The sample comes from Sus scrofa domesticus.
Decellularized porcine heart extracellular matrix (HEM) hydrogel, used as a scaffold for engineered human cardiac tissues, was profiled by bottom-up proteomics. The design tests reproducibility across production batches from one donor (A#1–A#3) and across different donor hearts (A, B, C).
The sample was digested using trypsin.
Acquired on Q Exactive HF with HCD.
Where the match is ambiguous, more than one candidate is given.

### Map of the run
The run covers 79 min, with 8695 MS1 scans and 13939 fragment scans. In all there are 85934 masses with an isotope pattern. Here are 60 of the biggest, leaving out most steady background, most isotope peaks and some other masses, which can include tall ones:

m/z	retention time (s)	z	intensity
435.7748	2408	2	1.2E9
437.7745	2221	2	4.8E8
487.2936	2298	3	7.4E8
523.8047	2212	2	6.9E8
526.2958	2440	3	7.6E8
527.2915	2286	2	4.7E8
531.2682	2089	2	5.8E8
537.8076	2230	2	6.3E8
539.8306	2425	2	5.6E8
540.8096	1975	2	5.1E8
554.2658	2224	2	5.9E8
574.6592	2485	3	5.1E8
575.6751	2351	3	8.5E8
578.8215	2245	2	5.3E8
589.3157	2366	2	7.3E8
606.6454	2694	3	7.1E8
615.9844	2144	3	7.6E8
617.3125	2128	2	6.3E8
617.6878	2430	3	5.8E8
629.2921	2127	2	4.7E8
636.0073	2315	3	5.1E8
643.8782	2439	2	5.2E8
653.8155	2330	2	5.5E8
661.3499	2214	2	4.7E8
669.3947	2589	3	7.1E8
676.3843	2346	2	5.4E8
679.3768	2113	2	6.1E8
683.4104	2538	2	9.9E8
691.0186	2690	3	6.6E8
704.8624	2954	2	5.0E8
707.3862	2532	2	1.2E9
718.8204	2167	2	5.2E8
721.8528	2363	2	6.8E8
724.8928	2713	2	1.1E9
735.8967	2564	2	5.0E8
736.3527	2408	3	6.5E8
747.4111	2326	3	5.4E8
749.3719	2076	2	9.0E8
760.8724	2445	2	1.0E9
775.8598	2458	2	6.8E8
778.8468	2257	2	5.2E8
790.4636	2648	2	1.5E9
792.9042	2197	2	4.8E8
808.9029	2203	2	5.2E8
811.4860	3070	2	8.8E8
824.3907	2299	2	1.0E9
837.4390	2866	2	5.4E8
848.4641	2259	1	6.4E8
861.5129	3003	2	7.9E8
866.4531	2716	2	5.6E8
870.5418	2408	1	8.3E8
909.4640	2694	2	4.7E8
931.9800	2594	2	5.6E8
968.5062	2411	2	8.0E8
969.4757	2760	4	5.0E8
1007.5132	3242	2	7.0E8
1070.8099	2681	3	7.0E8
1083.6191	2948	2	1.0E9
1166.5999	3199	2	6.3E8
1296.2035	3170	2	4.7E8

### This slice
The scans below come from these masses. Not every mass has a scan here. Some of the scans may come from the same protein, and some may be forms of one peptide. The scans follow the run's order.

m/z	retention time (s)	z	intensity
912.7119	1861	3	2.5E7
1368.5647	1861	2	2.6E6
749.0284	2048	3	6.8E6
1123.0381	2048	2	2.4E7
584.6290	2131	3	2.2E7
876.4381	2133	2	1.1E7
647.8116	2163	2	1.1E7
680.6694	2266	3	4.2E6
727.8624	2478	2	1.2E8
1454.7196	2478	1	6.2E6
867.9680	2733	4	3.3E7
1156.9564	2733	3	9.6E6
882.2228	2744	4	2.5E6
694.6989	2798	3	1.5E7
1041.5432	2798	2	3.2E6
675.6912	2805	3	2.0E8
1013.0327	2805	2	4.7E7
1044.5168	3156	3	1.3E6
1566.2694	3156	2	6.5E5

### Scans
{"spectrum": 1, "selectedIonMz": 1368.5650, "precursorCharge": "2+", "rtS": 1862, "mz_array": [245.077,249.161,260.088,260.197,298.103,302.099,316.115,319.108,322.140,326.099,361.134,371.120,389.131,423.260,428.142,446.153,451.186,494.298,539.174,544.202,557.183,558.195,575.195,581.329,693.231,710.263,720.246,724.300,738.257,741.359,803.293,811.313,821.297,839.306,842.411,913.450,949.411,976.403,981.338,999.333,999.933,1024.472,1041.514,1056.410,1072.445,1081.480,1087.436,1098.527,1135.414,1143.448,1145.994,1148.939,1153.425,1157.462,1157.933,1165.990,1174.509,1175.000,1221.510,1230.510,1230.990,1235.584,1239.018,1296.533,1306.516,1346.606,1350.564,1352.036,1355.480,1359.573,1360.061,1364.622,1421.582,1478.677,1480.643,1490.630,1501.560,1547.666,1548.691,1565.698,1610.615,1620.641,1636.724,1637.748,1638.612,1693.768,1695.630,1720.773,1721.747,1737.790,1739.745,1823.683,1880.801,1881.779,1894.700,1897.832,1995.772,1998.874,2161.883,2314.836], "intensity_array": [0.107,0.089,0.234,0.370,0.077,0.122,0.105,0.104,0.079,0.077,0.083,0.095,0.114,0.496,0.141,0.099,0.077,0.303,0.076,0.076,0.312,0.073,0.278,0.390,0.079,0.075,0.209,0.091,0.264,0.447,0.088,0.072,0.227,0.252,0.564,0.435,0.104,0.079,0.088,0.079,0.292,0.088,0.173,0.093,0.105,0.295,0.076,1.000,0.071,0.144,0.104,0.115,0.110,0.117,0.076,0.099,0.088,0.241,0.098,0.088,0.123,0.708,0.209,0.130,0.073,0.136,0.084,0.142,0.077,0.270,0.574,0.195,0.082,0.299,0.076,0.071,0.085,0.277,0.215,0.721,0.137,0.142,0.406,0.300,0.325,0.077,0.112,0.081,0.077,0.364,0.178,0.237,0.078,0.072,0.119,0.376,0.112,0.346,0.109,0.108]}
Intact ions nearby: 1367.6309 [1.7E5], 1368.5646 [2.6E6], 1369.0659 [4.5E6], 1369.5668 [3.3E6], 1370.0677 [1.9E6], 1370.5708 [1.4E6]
Matches: {"SGDEGEYTC(+57.02)TASNEHGQATC(+57.02)SAYLK": "99%"}
Protein: Titin (A0A8D0P1X1)
Identified fragments: [(245.08, "internal-DE"), (260.09, "b3"), (260.20, "y2"), (298.10, "internal-EGE-H2O"), (302.10, "internal-GDE"), (316.12, "internal-EGE"), (319.11, "internal-C(+57.02)SA"), (322.14, "internal-SAY"), (361.13, "a4"), (371.12, "b4-H2O"), (389.13, "b4"), (423.26, "y3"), (428.14, "b5-H2O"), (446.15, "b5"), (451.19, "internal-GEYT"), (494.30, "y4"), (557.18, "b6-H2O"), (575.20, "b6"), (581.33, "y5"), (710.26, "a7"), (720.25, "b7-H2O"), (738.26, "b7"), (741.36, "y6"), (811.31, "a8"), (821.30, "b8-H2O"), (839.31, "b8"), (842.41, "y7"), (913.45, "y8"), (949.41, "y17 2+"), (981.34, "b9-H2O"), (999.33, "b9"), (999.93, "y18 2+"), (1024.47, "y9-NH3"), (1041.51, "y9"), (1072.45, "y19-H2O 2+"), (1081.48, "y19 2+"), (1098.53, "y10"), (1145.99, "y20 2+"), (1148.94, "b22-NH3 2+"), (1153.43, "b11-H2O"), (1165.99, "y21-NH3 2+"), (1174.51, "y21 2+"), (1230.51, "y22-NH3 2+"), (1235.58, "y11"), (1239.02, "y22 2+"), (1296.53, "y23 2+"), (1346.61, "y12-H2O"), (1355.48, "b13-NH3"), (1359.57, "precursor-H2O 2+"), (1360.06, "precursor-NH3 2+"), (1364.62, "y12"), (1478.68, "y13"), (1501.56, "b14"), (1547.67, "y14-H2O"), (1548.69, "y14-NH3"), (1565.70, "y14"), (1610.62, "a15"), (1636.72, "y15"), (1638.61, "b15"), (1695.63, "b16"), (1720.77, "y16-NH3"), (1737.79, "y16"), (1823.68, "b17"), (1880.80, "y17-NH3"), (1894.70, "b18"), (1897.83, "y17"), (1995.77, "b19"), (1998.87, "y18")]

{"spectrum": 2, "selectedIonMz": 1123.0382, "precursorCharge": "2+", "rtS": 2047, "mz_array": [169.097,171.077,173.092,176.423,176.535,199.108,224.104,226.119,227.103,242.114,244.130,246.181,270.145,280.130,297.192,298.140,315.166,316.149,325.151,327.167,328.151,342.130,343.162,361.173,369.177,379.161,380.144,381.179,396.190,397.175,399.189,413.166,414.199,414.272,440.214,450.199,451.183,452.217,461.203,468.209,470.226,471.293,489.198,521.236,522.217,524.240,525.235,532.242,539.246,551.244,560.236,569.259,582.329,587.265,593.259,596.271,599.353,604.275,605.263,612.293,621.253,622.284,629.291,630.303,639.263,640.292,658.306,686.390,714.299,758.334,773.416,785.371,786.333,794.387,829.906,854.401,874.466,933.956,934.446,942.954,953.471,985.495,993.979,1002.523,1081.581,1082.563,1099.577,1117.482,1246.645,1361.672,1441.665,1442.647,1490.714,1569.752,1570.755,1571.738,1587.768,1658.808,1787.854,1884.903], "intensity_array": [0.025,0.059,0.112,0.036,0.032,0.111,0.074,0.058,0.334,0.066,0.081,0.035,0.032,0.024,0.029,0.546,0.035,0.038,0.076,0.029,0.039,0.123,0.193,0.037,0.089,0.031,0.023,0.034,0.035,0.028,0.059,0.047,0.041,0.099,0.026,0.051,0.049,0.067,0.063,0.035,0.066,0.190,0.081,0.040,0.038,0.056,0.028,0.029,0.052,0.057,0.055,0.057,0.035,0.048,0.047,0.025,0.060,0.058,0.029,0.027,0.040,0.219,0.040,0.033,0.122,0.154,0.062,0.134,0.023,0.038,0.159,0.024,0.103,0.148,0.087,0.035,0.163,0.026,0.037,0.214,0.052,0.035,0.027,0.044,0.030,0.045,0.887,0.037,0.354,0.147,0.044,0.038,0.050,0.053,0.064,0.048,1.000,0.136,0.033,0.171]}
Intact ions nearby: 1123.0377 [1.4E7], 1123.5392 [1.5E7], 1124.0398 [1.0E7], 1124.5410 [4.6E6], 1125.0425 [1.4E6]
Matches: {"ATSTPEAPEDFPQTSSQGPAVK": "99%"}
Protein: Titin (A0A8D0P1X1)
Identified fragments: [(169.10, "internal-AP"), (173.09, "b2"), (199.11, "internal-TP"), (226.12, "internal-PQ"), (227.10, "internal-PE"), (242.11, "b3-H2O"), (246.18, "y2"), (280.13, "internal-PEA-H2O"), (298.14, "internal-PEA"), (327.17, "internal-PQT"), (328.15, "internal-TPE"), (342.13, "internal-PED"), (343.16, "b4-H2O"), (361.17, "b4"), (399.19, "internal-TPEA"), (413.17, "internal-APED"), (414.20, "internal-PQTS"), (414.27, "y4"), (440.21, "b5-H2O"), (471.29, "y5"), (489.20, "internal-PEDF"), (524.24, "internal-PEAPE"), (569.26, "b6-H2O"), (582.33, "y6-NH3"), (587.27, "b6"), (599.35, "y6"), (629.29, "internal-PQTSSQ"), (639.26, "internal-PEAPED"), (640.29, "b7-H2O"), (658.31, "b7"), (686.39, "y7"), (773.42, "y8"), (794.39, "y15 2+"), (829.91, "y16 2+"), (874.47, "y9"), (933.96, "y18-H2O 2+"), (934.45, "y18-NH3 2+"), (942.95, "y18 2+"), (985.50, "y10-NH3"), (1002.52, "y10"), (1099.58, "y11"), (1246.65, "y12"), (1361.67, "y13"), (1490.71, "y14"), (1569.75, "y15-H2O"), (1570.76, "y15-NH3"), (1587.77, "y15"), (1658.81, "y16"), (1787.85, "y17"), (1884.90, "y18")]

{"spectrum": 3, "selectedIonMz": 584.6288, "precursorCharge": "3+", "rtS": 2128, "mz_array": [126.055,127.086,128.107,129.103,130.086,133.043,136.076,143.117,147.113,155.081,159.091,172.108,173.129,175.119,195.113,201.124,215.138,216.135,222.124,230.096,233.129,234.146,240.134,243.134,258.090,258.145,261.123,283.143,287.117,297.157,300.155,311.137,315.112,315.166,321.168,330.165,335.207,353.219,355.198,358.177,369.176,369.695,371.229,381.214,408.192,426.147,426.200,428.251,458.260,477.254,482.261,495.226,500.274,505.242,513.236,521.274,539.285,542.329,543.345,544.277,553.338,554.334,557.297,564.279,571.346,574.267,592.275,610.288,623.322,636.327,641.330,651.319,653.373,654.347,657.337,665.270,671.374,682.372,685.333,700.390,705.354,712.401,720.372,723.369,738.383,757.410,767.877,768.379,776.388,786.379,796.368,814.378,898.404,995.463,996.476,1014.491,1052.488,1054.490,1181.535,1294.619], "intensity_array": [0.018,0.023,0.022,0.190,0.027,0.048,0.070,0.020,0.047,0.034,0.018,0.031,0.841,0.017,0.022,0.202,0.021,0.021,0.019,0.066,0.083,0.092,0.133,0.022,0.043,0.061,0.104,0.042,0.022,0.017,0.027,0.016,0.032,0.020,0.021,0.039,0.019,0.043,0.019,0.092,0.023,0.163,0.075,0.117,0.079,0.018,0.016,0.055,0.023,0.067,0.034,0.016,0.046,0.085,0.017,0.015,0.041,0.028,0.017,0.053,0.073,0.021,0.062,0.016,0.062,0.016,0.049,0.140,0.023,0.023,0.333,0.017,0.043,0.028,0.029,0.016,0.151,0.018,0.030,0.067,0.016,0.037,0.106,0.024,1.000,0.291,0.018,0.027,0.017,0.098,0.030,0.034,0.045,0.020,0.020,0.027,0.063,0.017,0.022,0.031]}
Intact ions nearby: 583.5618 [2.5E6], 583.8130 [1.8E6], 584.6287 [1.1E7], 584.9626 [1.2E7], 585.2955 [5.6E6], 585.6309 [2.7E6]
Matches: {"SLEKLEGPC(+57.02)PPYFSK": "99%"}
Protein: Titin (A0A8D0P1X1)
Identified fragments: [(127.09, "internal-GP-CO"), (129.10, "y1-H2O"), (130.09, "y1-NH3"), (133.04, "imm. C(cam)"), (136.08, "imm. Y"), (147.11, "y1"), (155.08, "internal-GP"), (173.13, "a2"), (195.11, "internal-PP"), (201.12, "b2"), (215.14, "internal-LE-CO"), (216.14, "y2-H2O"), (230.10, "internal-PC(+57.02)-CO"), (233.13, "internal-PY-CO"), (234.15, "y2"), (240.13, "internal-EK-H2O"), (243.13, "internal-LE"), (258.09, "internal-PC(+57.02)"), (258.15, "internal-EK"), (261.12, "internal-PY"), (283.14, "internal-YF-CO"), (300.16, "internal-LEG"), (311.14, "internal-YF"), (315.11, "internal-GPC(+57.02)"), (321.17, "y5 2+"), (330.17, "b3"), (353.22, "internal-LEK-H2O"), (358.18, "internal-PPY"), (369.70, "y6 2+"), (371.23, "internal-LEK"), (381.21, "y3"), (408.19, "internal-PYF"), (428.25, "internal-KLEG"), (458.26, "b4"), (495.23, "internal-PYFS"), (500.27, "internal-EKLE"), (505.24, "internal-PPYF"), (544.28, "y4"), (553.34, "b5-H2O"), (571.35, "b5"), (592.28, "internal-PPYFS"), (623.32, "y5-H2O"), (641.33, "y5"), (682.37, "b6-H2O"), (700.39, "b6"), (720.37, "y6-H2O"), (738.38, "y6"), (757.41, "b7"), (767.88, "y13-NH3 2+"), (768.38, "y13-NH3 2+ iso1"), (776.39, "y13 2+"), (898.40, "y7"), (995.46, "y8"), (996.48, "b9-H2O"), (1014.49, "b9"), (1052.49, "y9"), (1181.54, "y10"), (1294.62, "y11")]

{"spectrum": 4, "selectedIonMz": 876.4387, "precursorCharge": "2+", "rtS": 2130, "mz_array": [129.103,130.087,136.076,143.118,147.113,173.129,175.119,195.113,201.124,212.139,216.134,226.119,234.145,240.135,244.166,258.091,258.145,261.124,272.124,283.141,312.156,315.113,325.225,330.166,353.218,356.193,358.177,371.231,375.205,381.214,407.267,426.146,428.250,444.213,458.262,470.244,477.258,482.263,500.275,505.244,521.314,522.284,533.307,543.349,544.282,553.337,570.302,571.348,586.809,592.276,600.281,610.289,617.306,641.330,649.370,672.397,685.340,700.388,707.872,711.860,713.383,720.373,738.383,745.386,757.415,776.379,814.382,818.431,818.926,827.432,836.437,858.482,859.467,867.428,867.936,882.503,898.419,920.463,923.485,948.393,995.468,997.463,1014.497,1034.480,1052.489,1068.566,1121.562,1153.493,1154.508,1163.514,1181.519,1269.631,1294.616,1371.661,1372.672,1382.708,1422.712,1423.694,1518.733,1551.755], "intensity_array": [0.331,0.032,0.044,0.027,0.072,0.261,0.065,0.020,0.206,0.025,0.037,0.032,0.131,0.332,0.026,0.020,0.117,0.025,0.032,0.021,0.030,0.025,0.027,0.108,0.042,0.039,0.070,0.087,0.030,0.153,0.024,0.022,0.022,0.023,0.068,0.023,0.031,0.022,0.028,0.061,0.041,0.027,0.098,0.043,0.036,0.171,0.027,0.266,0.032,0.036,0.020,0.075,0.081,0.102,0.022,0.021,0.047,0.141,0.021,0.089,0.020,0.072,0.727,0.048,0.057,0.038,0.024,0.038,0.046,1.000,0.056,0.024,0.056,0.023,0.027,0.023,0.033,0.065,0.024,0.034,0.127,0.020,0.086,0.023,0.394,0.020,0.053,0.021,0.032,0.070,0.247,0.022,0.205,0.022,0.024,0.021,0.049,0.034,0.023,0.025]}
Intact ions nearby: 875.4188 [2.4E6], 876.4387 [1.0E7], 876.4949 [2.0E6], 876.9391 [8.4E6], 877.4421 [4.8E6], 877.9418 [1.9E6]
Same neutral mass as scan 3, in a different charge state and at about the same time. Shared peaks include scan 3's y4, y5, y6, y7, y8, y9, y11 and y13 2+.
Matches: {"SLEKLEGPC(+57.02)PPYFSK": "99%"}
Protein: Titin (A0A8D0P1X1)
Identified fragments: [(129.10, "y1-H2O"), (130.09, "y1-NH3"), (136.08, "imm. Y"), (147.11, "y1"), (173.13, "a2"), (195.11, "internal-PP"), (201.12, "b2"), (216.13, "y2-H2O"), (234.15, "y2"), (240.14, "internal-EK-H2O"), (258.09, "internal-PC(+57.02)"), (258.15, "internal-EK"), (261.12, "internal-PY"), (312.16, "b3-H2O"), (315.11, "internal-GPC(+57.02)"), (330.17, "b3"), (353.22, "internal-LEK-H2O"), (358.18, "internal-PPY"), (371.23, "internal-LEK"), (381.21, "y3"), (428.25, "internal-KLEG"), (458.26, "b4"), (500.28, "internal-EKLE"), (505.24, "internal-PPYF"), (543.35, "a5"), (544.28, "y4"), (553.34, "b5-H2O"), (571.35, "b5"), (592.28, "internal-PPYFS"), (641.33, "y5"), (672.40, "a6"), (700.39, "b6"), (711.86, "y12 2+"), (720.37, "y6-H2O"), (738.38, "y6"), (757.42, "b7"), (776.38, "y13 2+"), (867.43, "precursor-H2O 2+"), (867.94, "precursor-H2O 2+ iso1"), (898.42, "y7"), (995.47, "y8"), (997.46, "b9-NH3"), (1014.50, "b9"), (1034.48, "y9-H2O"), (1052.49, "y9"), (1163.51, "y10-H2O"), (1294.62, "y11"), (1371.66, "b12"), (1372.67, "b12 iso1"), (1422.71, "y12"), (1518.73, "b13"), (1551.76, "y13")]

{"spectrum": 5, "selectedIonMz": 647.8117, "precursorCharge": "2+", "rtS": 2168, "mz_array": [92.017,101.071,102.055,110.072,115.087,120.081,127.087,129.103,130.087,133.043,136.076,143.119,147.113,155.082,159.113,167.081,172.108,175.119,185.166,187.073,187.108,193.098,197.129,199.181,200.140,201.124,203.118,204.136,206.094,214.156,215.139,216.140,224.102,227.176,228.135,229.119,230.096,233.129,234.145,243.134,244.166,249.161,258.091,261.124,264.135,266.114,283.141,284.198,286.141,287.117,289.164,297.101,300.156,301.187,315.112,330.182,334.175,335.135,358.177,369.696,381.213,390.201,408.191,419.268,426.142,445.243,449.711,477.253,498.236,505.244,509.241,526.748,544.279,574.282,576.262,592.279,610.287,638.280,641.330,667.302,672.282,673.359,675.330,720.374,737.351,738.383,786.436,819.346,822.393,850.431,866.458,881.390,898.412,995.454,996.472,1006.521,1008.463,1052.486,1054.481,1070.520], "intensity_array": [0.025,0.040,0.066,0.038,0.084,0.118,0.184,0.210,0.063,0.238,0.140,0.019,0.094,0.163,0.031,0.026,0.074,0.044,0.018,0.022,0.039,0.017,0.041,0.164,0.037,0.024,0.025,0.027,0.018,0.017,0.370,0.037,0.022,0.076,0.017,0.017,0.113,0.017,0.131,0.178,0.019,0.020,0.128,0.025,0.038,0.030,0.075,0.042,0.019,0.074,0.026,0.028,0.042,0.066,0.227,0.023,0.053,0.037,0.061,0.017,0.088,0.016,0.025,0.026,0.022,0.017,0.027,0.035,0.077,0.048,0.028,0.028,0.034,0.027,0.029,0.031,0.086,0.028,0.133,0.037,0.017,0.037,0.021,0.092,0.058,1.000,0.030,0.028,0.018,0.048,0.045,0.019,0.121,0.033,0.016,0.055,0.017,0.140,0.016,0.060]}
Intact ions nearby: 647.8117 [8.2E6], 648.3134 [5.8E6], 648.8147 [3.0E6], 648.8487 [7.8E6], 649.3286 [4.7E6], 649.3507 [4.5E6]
Compared with scan 4, the neutral mass is about 457.25 Da lighter. Shared peaks include that scan's y1, y2, y3, y4, y5, y6, y7 and y9. Moved by the same mass: scan 4's b6 to 243.13 (b2 here), b7 to 300.16 (b3 here).
Matches: {"LEGPC(+57.02)PPYFSK": "99%"}
Protein: Titin (A0A8D0P1X1)
Identified fragments: [(102.06, "imm. E"), (120.08, "imm. F"), (127.09, "internal-GP-CO"), (129.10, "y1-H2O"), (130.09, "y1-NH3"), (133.04, "imm. C(cam)"), (136.08, "imm. Y"), (147.11, "y1"), (155.08, "internal-GP"), (187.07, "internal-EG"), (215.14, "a2"), (230.10, "internal-PC(+57.02)-CO"), (233.13, "internal-PY-CO"), (234.15, "y2"), (243.13, "b2"), (258.09, "internal-PC(+57.02)"), (261.12, "internal-PY"), (300.16, "b3"), (315.11, "internal-GPC(+57.02)"), (358.18, "internal-PPY"), (369.70, "y6 2+"), (381.21, "y3"), (408.19, "internal-PYF"), (449.71, "y7 2+"), (498.24, "y8 2+"), (505.24, "internal-PPYF"), (526.75, "y9 2+"), (544.28, "y4"), (592.28, "internal-PPYFS"), (641.33, "y5"), (720.37, "y6-H2O"), (738.38, "y6"), (881.39, "y7-NH3"), (898.41, "y7"), (1052.49, "y9")]

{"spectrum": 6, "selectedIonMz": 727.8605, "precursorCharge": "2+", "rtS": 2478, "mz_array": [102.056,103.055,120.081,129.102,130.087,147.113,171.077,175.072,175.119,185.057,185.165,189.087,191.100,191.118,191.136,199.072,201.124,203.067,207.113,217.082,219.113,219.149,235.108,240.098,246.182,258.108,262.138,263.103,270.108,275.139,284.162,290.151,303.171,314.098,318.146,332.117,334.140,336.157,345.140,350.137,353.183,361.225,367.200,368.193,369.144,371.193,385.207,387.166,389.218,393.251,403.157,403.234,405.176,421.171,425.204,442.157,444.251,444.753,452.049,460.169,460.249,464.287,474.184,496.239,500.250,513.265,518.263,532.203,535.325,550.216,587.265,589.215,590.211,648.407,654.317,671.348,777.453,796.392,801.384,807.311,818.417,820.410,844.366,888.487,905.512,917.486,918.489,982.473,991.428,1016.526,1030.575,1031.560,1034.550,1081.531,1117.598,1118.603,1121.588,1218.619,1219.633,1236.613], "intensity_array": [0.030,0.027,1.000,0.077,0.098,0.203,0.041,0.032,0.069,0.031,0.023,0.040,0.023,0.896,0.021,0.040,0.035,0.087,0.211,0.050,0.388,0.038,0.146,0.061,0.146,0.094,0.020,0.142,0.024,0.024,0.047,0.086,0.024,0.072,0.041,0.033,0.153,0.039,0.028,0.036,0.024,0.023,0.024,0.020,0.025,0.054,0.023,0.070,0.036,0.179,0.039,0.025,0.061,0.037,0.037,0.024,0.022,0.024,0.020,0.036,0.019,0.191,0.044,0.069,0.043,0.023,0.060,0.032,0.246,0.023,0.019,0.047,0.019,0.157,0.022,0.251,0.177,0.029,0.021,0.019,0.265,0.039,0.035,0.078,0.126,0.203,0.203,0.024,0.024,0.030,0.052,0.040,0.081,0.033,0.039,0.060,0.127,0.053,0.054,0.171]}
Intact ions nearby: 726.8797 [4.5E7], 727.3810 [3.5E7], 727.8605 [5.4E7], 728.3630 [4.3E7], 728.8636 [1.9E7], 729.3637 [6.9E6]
Matches: {"AFDSEQEIAAFVK": "99%"}
Protein: Titin (A0A8D0P1X1)
Identified fragments: [(102.06, "imm. E"), (120.08, "imm. F"), (129.10, "y1-H2O"), (130.09, "y1-NH3"), (147.11, "y1"), (175.07, "internal-DS-CO"), (185.06, "internal-DS-H2O"), (189.09, "internal-SE-CO"), (191.12, "a2"), (199.07, "internal-SE-H2O"), (203.07, "internal-DS"), (217.08, "internal-SE"), (219.11, "b2"), (235.11, "internal-FD-CO"), (240.10, "internal-EQ-H2O"), (246.18, "y2"), (258.11, "internal-EQ"), (263.10, "internal-FD"), (290.15, "internal-AAF"), (334.14, "b3"), (345.14, "internal-SEQ"), (350.14, "internal-FDS"), (353.18, "internal-QEI-H2O"), (371.19, "internal-QEI"), (385.21, "internal-EIAA"), (389.22, "internal-AAFV"), (393.25, "y3"), (403.23, "internal-IAAF"), (421.17, "b4"), (444.25, "y8-H2O 2+"), (444.75, "y8-H2O 2+ iso1"), (460.17, "internal-DSEQ"), (464.29, "y4"), (474.18, "internal-SEQE"), (532.20, "b5-H2O"), (535.33, "y5"), (550.22, "b5"), (648.41, "y6"), (777.45, "y7"), (807.31, "b7"), (888.49, "y8-NH3"), (905.51, "y8"), (1034.55, "y9"), (1121.59, "y10"), (1236.61, "y11")]

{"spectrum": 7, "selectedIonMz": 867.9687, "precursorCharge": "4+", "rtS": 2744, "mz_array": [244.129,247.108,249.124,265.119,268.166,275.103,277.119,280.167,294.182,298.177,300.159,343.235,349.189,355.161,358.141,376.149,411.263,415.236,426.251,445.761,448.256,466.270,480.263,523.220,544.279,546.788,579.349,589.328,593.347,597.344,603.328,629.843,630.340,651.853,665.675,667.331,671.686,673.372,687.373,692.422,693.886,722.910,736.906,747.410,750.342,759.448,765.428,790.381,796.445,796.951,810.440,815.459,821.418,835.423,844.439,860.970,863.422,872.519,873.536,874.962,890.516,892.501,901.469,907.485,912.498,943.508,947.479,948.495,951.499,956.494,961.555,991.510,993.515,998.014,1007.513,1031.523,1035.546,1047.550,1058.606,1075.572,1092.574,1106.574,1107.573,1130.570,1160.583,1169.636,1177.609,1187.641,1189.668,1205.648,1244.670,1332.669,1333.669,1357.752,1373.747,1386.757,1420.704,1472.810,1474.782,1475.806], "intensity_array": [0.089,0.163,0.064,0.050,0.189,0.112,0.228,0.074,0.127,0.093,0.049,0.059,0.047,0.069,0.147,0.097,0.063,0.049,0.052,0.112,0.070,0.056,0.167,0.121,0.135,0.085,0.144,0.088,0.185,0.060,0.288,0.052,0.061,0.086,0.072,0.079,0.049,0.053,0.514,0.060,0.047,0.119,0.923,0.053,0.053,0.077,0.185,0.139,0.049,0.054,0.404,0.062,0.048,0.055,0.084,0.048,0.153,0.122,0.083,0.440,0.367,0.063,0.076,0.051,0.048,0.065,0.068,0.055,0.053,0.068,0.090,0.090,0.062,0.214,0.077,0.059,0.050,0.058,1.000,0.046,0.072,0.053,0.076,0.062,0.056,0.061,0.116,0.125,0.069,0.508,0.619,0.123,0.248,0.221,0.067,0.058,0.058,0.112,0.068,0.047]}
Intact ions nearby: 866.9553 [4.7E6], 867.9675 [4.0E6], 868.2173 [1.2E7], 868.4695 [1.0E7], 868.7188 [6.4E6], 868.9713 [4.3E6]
Matches: {"TLKPVHC(+57.02)AQGLPAVFEYTVLGEPAPTVLWFK": "99%"}
Protein: Titin (A0A8D0P1X1)
Identified fragments: [(247.11, "internal-YT-H2O"), (249.12, "internal-FE-CO"), (265.12, "internal-YT"), (268.17, "internal-GLP"), (277.12, "internal-FE"), (280.17, "internal-PTV-H2O"), (294.18, "y2"), (298.18, "internal-PTV"), (343.24, "b3"), (355.16, "internal-GEPA"), (411.26, "internal-PTVL"), (415.24, "internal-PAVF"), (445.76, "y7 2+"), (466.27, "internal-PAPTV"), (480.26, "y3"), (544.28, "internal-PAVFE"), (546.79, "b10 2+"), (579.35, "internal-PAPTVL"), (593.35, "y4"), (597.34, "internal-PTVLW"), (603.33, "b11 2+"), (651.85, "b12 2+"), (671.69, "b18 3+"), (687.37, "b13 2+"), (692.42, "y5"), (736.91, "b14 2+"), (810.44, "b15 2+"), (860.97, "y15 2+"), (874.96, "b16 2+"), (890.52, "y7"), (907.49, "b8"), (956.49, "b17 2+"), (961.56, "y8"), (998.01, "b18-H2O 2+"), (1035.55, "b9"), (1047.55, "b19-H2O 2+"), (1058.61, "y9"), (1075.57, "y19-NH3 2+"), (1092.57, "b10"), (1169.64, "y10-H2O"), (1187.64, "y10"), (1205.65, "b11"), (1244.67, "y11"), (1357.75, "y12"), (1373.75, "b13"), (1472.81, "b14")]

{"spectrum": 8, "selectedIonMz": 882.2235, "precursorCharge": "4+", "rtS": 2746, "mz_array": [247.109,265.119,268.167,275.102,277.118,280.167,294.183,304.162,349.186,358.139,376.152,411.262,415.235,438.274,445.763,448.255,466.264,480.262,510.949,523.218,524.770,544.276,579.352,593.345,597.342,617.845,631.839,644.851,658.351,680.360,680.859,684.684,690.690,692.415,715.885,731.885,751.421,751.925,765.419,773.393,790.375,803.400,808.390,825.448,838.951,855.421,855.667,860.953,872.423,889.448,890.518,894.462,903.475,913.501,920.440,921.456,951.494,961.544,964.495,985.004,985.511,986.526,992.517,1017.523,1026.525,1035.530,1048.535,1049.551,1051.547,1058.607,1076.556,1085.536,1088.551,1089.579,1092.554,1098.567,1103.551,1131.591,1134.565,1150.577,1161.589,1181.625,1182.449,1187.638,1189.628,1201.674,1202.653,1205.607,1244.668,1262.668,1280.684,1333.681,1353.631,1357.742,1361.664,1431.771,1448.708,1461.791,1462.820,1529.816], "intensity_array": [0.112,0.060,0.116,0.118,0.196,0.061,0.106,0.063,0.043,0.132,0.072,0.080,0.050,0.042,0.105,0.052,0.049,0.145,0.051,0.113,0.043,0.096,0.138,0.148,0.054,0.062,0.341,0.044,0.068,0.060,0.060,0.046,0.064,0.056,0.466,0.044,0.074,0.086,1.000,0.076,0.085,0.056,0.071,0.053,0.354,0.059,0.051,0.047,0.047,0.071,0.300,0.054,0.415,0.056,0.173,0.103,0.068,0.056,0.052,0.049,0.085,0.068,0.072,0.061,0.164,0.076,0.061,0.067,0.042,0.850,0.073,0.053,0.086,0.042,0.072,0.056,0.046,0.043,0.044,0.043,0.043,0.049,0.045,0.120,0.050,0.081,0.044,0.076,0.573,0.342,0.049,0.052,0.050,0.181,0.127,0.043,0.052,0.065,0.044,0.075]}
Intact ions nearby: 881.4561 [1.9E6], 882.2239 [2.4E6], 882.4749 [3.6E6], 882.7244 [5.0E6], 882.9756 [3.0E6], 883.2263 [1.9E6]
Matches: {"TLKPVH(+57.02)C(+57.02)AQGLPAVFEYTVLGEPAPTVLWFK": "30%", "(+57.02)-TLKPVHC(+57.02)AQGLPAVFEYTVLGEPAPTVLWFK": "20%", "TLK(+57.02)PVHC(+57.02)AQGLPAVFEYTVLGEPAPTVLWFK": "15%"}
Protein: Titin (A0A8D0P1X1), if the peptide is right
Identified fragments, assuming the first: [(247.11, "internal-YT-H2O"), (265.12, "internal-YT"), (268.17, "internal-GLP"), (277.12, "internal-FE"), (294.18, "y2"), (411.26, "internal-PTVL"), (415.24, "internal-PAVF"), (445.76, "y7 2+"), (466.26, "internal-PAPTV"), (480.26, "y3"), (544.28, "internal-PAVFE"), (579.35, "internal-PAPTVL"), (593.35, "y4"), (597.34, "internal-PTVLW"), (631.84, "b11 2+"), (680.36, "b12 2+"), (680.86, "b12 2+ iso1"), (690.69, "b18 3+"), (692.42, "y5"), (715.89, "b13 2+"), (765.42, "b14 2+"), (838.95, "b15 2+"), (890.52, "y7"), (894.46, "b16-H2O 2+"), (903.48, "b16 2+"), (961.54, "y8"), (964.50, "b8"), (985.00, "b17 2+"), (985.51, "b17 2+ iso1"), (1026.53, "b18-H2O 2+"), (1035.53, "b18 2+"), (1058.61, "y9"), (1076.56, "b19-NH3 2+"), (1092.55, "b9"), (1131.59, "b10-H2O"), (1161.59, "b21-NH3 2+"), (1187.64, "y10"), (1244.67, "y11"), (1262.67, "b11"), (1357.74, "y12"), (1529.82, "b14")]

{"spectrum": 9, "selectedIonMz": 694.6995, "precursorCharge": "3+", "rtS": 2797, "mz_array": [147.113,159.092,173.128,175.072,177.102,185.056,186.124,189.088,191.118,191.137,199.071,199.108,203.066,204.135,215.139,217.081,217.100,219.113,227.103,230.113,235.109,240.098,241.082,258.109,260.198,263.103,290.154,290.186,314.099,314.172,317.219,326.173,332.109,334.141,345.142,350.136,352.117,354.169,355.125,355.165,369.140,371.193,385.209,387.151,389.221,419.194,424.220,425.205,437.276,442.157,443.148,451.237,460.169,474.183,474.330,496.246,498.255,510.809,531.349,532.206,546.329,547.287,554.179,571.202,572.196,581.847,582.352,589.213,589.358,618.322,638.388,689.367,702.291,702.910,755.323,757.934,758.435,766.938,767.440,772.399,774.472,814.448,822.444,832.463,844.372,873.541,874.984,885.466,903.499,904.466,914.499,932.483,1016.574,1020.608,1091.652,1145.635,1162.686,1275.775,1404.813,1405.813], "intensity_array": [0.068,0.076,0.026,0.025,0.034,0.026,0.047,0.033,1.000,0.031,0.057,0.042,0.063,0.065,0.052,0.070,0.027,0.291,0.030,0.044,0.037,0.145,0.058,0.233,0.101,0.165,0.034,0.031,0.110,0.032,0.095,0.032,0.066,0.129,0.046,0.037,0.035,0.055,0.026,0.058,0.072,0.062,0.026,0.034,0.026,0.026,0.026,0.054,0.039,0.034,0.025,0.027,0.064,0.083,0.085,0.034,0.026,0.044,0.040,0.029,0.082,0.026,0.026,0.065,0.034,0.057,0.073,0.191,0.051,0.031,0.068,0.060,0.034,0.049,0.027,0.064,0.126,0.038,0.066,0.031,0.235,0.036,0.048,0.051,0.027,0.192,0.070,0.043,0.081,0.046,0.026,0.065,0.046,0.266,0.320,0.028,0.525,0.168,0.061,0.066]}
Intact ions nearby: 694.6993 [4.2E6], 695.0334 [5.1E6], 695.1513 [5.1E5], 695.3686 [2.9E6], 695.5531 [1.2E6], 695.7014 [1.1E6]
Relative to scan 6, this peptide measures about 627.37 Da heavier. Shared peaks include that scan's b2, b3 and y1. Shifted by that mass: scan 6's y2 to 873.54 (y7 here), y3 to 1020.61 (y8 here), y4 to 1091.65 (y9 here), y5 to 1162.69 (y10 here), y6 to 1275.78 (y11 here).
Matches: {"AFDSEQEIAAFVK(+57.02)DTILK": "90%"}
Protein: Titin (A0A8D0P1X1)
Identified fragments: [(147.11, "y1"), (175.07, "internal-DS-CO"), (185.06, "internal-DS-H2O"), (189.09, "internal-SE-CO"), (191.12, "a2"), (199.07, "internal-SE-H2O"), (203.07, "internal-DS"), (215.14, "internal-TI"), (217.08, "internal-SE"), (219.11, "b2"), (230.11, "internal-EQ-CO"), (235.11, "internal-FD-CO"), (240.10, "internal-EQ-H2O"), (258.11, "internal-EQ"), (260.20, "y2"), (263.10, "internal-FD"), (314.10, "internal-DSE-H2O"), (314.17, "internal-EIA"), (332.11, "internal-DSE"), (334.14, "b3"), (345.14, "internal-SEQ"), (350.14, "internal-FDS"), (369.14, "internal-EQE-H2O"), (371.19, "internal-QEI"), (385.21, "internal-EIAA"), (387.15, "internal-EQE"), (389.22, "internal-AAFV"), (437.28, "y7 2+"), (460.17, "internal-DSEQ"), (474.18, "internal-SEQE"), (474.33, "y4"), (510.81, "y8 2+"), (532.21, "b5-H2O"), (546.33, "y9 2+"), (547.29, "internal-FVK(+57.02)D"), (581.85, "y10 2+"), (582.35, "y10 2+ iso1"), (589.36, "y5"), (638.39, "y11 2+"), (702.91, "y12 2+"), (757.93, "y13-H2O 2+"), (766.94, "y13 2+"), (767.44, "y13 2+ iso1"), (774.47, "y6"), (873.54, "y7"), (874.98, "y15 2+"), (932.48, "y16 2+"), (1020.61, "y8"), (1091.65, "y9"), (1162.69, "y10"), (1275.78, "y11"), (1404.81, "y12"), (1405.81, "y12 iso1")]

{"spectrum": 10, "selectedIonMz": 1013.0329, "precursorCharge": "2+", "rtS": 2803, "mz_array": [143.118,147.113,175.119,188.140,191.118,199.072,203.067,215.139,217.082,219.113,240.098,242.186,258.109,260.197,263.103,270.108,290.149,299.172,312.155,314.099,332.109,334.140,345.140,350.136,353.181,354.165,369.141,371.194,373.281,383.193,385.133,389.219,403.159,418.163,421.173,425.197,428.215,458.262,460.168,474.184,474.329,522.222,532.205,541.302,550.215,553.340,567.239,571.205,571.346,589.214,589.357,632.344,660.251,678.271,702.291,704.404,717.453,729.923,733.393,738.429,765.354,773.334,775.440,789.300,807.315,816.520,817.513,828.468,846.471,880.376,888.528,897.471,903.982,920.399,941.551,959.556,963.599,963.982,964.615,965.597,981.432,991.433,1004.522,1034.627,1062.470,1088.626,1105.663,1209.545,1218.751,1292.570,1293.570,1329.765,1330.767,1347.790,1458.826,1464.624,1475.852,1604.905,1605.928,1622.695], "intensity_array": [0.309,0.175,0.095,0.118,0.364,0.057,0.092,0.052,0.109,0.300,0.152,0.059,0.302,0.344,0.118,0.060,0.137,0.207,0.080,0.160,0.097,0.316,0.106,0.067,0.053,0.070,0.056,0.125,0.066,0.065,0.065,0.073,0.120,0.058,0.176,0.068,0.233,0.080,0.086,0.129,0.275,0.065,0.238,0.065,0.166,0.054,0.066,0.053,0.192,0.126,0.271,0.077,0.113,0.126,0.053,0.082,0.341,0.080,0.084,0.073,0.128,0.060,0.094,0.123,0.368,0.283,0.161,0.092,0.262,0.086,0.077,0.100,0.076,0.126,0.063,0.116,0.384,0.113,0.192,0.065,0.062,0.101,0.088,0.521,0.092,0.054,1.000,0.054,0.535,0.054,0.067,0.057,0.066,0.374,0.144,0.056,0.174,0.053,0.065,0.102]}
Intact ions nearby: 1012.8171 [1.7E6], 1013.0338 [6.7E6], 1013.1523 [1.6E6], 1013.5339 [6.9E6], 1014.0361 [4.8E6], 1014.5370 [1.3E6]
Against scan 9, the neutral mass is about 57.03 Da lighter. The peaks in common include that scan's b2, b3, y1, y2, y4 and y5. Moved by the same mass: scan 9's y6 to 717.45, y7 to 816.52, y8 to 963.60, y9 to 1034.63, y10 to 1105.66.
Matches: {"AFDSEQEIAAFVKDTILK": "99%"}
Protein: Titin (A0A8D0P1X1)
Identified fragments: [(147.11, "y1"), (191.12, "a2"), (199.07, "internal-SE-H2O"), (203.07, "internal-DS"), (215.14, "internal-TI"), (217.08, "internal-SE"), (219.11, "b2"), (240.10, "internal-EQ-H2O"), (242.19, "y2-H2O"), (258.11, "internal-EQ"), (260.20, "y2"), (263.10, "internal-FD"), (290.15, "internal-AAF"), (314.10, "internal-DSE-H2O"), (332.11, "internal-DSE"), (334.14, "b3"), (345.14, "internal-SEQ"), (350.14, "internal-FDS"), (353.18, "internal-QEI-H2O"), (371.19, "internal-QEI"), (373.28, "y3"), (389.22, "internal-AAFV"), (403.16, "b4-H2O"), (421.17, "b4"), (458.26, "internal-KDTI"), (460.17, "internal-DSEQ"), (474.18, "internal-SEQE"), (474.33, "y4"), (522.22, "a5"), (532.21, "b5-H2O"), (550.22, "b5"), (553.34, "y10 2+"), (571.35, "y5-H2O"), (589.36, "y5"), (678.27, "b6"), (717.45, "y6"), (738.43, "y13 2+"), (789.30, "b7-H2O"), (807.32, "b7"), (816.52, "y7"), (846.47, "y15 2+"), (903.98, "y16 2+"), (920.40, "b8"), (963.60, "y8"), (991.43, "b9"), (1004.52, "precursor-NH3 2+"), (1034.63, "y9"), (1062.47, "b10"), (1088.63, "y10-NH3"), (1105.66, "y10"), (1209.55, "b11"), (1218.75, "y11"), (1330.77, "y12-NH3"), (1347.79, "y12"), (1458.83, "y13-NH3"), (1475.85, "y13"), (1604.91, "y14")]

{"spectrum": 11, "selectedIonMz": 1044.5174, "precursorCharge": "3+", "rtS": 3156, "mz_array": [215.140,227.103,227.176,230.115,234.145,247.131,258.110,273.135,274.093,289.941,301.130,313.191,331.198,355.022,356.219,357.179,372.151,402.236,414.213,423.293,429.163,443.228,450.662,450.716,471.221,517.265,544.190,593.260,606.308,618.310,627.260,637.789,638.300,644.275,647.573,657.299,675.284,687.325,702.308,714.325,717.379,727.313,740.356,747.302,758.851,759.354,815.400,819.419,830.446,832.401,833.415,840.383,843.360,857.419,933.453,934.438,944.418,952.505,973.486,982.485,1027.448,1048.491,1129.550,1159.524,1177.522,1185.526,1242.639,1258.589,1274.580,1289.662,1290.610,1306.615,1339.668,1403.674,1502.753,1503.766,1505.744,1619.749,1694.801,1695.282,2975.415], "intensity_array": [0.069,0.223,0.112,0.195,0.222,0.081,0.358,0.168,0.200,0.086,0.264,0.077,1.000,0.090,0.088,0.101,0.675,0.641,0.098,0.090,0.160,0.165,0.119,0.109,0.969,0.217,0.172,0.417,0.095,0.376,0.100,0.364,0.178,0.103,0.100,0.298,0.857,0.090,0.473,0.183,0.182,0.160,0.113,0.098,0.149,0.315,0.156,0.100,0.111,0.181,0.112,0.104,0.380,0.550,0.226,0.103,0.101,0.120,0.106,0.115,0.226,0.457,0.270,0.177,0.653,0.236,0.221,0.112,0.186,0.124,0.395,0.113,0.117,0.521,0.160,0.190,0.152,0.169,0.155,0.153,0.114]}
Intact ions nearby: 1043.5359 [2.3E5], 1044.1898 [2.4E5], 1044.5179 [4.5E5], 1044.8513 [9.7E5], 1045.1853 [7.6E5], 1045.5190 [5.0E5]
Matches: {"(+57.02)-AENVWGETTSAAELLVLLEDTDVTDAPSK": "60%", "AE(+57.02)NVWGETTSAAELLVLLEDTDVTDAPSK": "10%"}
Protein: Titin (A0A8D0P1X1), if the peptide is right
Identified fragments, assuming the first: [(227.18, "internal-LL"), (230.12, "a2"), (234.15, "y2"), (258.11, "b2"), (313.19, "y3-H2O"), (331.20, "y3"), (356.22, "internal-ELL"), (372.15, "b3"), (402.24, "y4"), (443.23, "a4"), (471.22, "b4"), (517.27, "y5"), (618.31, "y6"), (657.30, "b5"), (714.33, "b6"), (717.38, "y7"), (832.40, "y8"), (843.36, "b7"), (933.45, "y9"), (944.42, "b8"), (1027.45, "b9-H2O"), (1048.49, "y10"), (1159.52, "y11-H2O"), (1177.52, "y11"), (1185.53, "b11-H2O"), (1274.58, "b12"), (1290.61, "y12"), (1403.67, "y13"), (1502.75, "y14"), (1503.77, "y14 iso1")]

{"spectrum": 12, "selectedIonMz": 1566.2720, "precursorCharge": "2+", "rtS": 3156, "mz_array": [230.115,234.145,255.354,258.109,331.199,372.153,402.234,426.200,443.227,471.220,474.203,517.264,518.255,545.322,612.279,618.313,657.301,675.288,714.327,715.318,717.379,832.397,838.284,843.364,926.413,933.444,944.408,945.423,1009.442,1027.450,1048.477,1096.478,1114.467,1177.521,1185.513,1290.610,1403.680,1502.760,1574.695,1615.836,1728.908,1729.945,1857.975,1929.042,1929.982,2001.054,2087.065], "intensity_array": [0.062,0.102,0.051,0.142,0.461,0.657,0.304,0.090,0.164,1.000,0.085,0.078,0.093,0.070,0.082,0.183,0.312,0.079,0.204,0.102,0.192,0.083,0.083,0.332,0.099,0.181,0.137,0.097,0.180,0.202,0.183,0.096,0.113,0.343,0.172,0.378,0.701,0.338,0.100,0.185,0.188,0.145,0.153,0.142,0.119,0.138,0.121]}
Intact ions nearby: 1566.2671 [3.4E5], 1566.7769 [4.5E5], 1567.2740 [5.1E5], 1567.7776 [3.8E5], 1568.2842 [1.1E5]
Matches: {"(+57.02)-AENVWGETTSAAELLVLLEDTDVTDAPSK": "75%"}
Protein: Titin (A0A8D0P1X1), if the peptide is right
Identified fragments: [(230.12, "a2"), (234.15, "y2"), (258.11, "b2"), (331.20, "y3"), (372.15, "b3"), (402.23, "y4"), (443.23, "a4"), (471.22, "b4"), (474.20, "internal-WGET"), (517.26, "y5"), (618.31, "y6"), (657.30, "b5"), (714.33, "b6"), (717.38, "y7"), (832.40, "y8"), (843.36, "b7"), (926.41, "b8-H2O"), (933.44, "y9"), (944.41, "b8"), (1027.45, "b9-H2O"), (1048.48, "y10"), (1114.47, "b10-H2O"), (1177.52, "y11"), (1185.51, "b11-H2O"), (1290.61, "y12"), (1403.68, "y13"), (1502.76, "y14"), (1615.84, "y15"), (1728.91, "y16"), (1857.98, "y17"), (1929.04, "y18"), (2087.07, "y20")]

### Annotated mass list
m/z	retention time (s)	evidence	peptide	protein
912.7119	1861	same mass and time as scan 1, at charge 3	SGDEGEYTC(+57.02)TASNEHGQATC(+57.02)SAYLK	Titin (A0A8D0P1X1)
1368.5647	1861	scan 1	SGDEGEYTC(+57.02)TASNEHGQATC(+57.02)SAYLK	Titin (A0A8D0P1X1)
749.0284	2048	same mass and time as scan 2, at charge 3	ATSTPEAPEDFPQTSSQGPAVK	Titin (A0A8D0P1X1)
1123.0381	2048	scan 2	ATSTPEAPEDFPQTSSQGPAVK	Titin (A0A8D0P1X1)
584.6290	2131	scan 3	SLEKLEGPC(+57.02)PPYFSK	Titin (A0A8D0P1X1)
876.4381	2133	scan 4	SLEKLEGPC(+57.02)PPYFSK	Titin (A0A8D0P1X1)
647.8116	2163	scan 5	LEGPC(+57.02)PPYFSK	Titin (A0A8D0P1X1)
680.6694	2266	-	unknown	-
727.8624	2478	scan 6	AFDSEQEIAAFVK	Titin (A0A8D0P1X1)
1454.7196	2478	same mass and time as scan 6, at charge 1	AFDSEQEIAAFVK	Titin (A0A8D0P1X1)
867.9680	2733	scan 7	TLKPVHC(+57.02)AQGLPAVFEYTVLGEPAPTVLWFK	Titin (A0A8D0P1X1)
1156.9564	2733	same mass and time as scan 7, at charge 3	TLKPVHC(+57.02)AQGLPAVFEYTVLGEPAPTVLWFK	Titin (A0A8D0P1X1)
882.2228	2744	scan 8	TLKPVH(+57.02)C(+57.02)AQGLPAVFEYTVLGEPAPTVLWFK (only a guess)	Titin (A0A8D0P1X1), if the peptide is right
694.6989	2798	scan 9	AFDSEQEIAAFVK(+57.02)DTILK	Titin (A0A8D0P1X1)
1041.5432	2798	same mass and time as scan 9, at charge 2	AFDSEQEIAAFVK(+57.02)DTILK	Titin (A0A8D0P1X1)
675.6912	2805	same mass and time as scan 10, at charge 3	AFDSEQEIAAFVKDTILK	Titin (A0A8D0P1X1)
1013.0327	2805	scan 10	AFDSEQEIAAFVKDTILK	Titin (A0A8D0P1X1)
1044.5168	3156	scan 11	(+57.02)-AENVWGETTSAAELLVLLEDTDVTDAPSK (uncertain)	Titin (A0A8D0P1X1), if the peptide is right
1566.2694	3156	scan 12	(+57.02)-AENVWGETTSAAELLVLLEDTDVTDAPSK (uncertain)	Titin (A0A8D0P1X1), if the peptide is right

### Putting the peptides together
- Scans 1, 2, 3, 4, 5, 6, 7, 9 and 10: 7 peptides of Titin (A0A8D0P1X1). These scans cover residues 3640-3664, 3682-3727 and 3796-3835 of its 27034 residues. Scans 8, 11 and 12 may belong here too.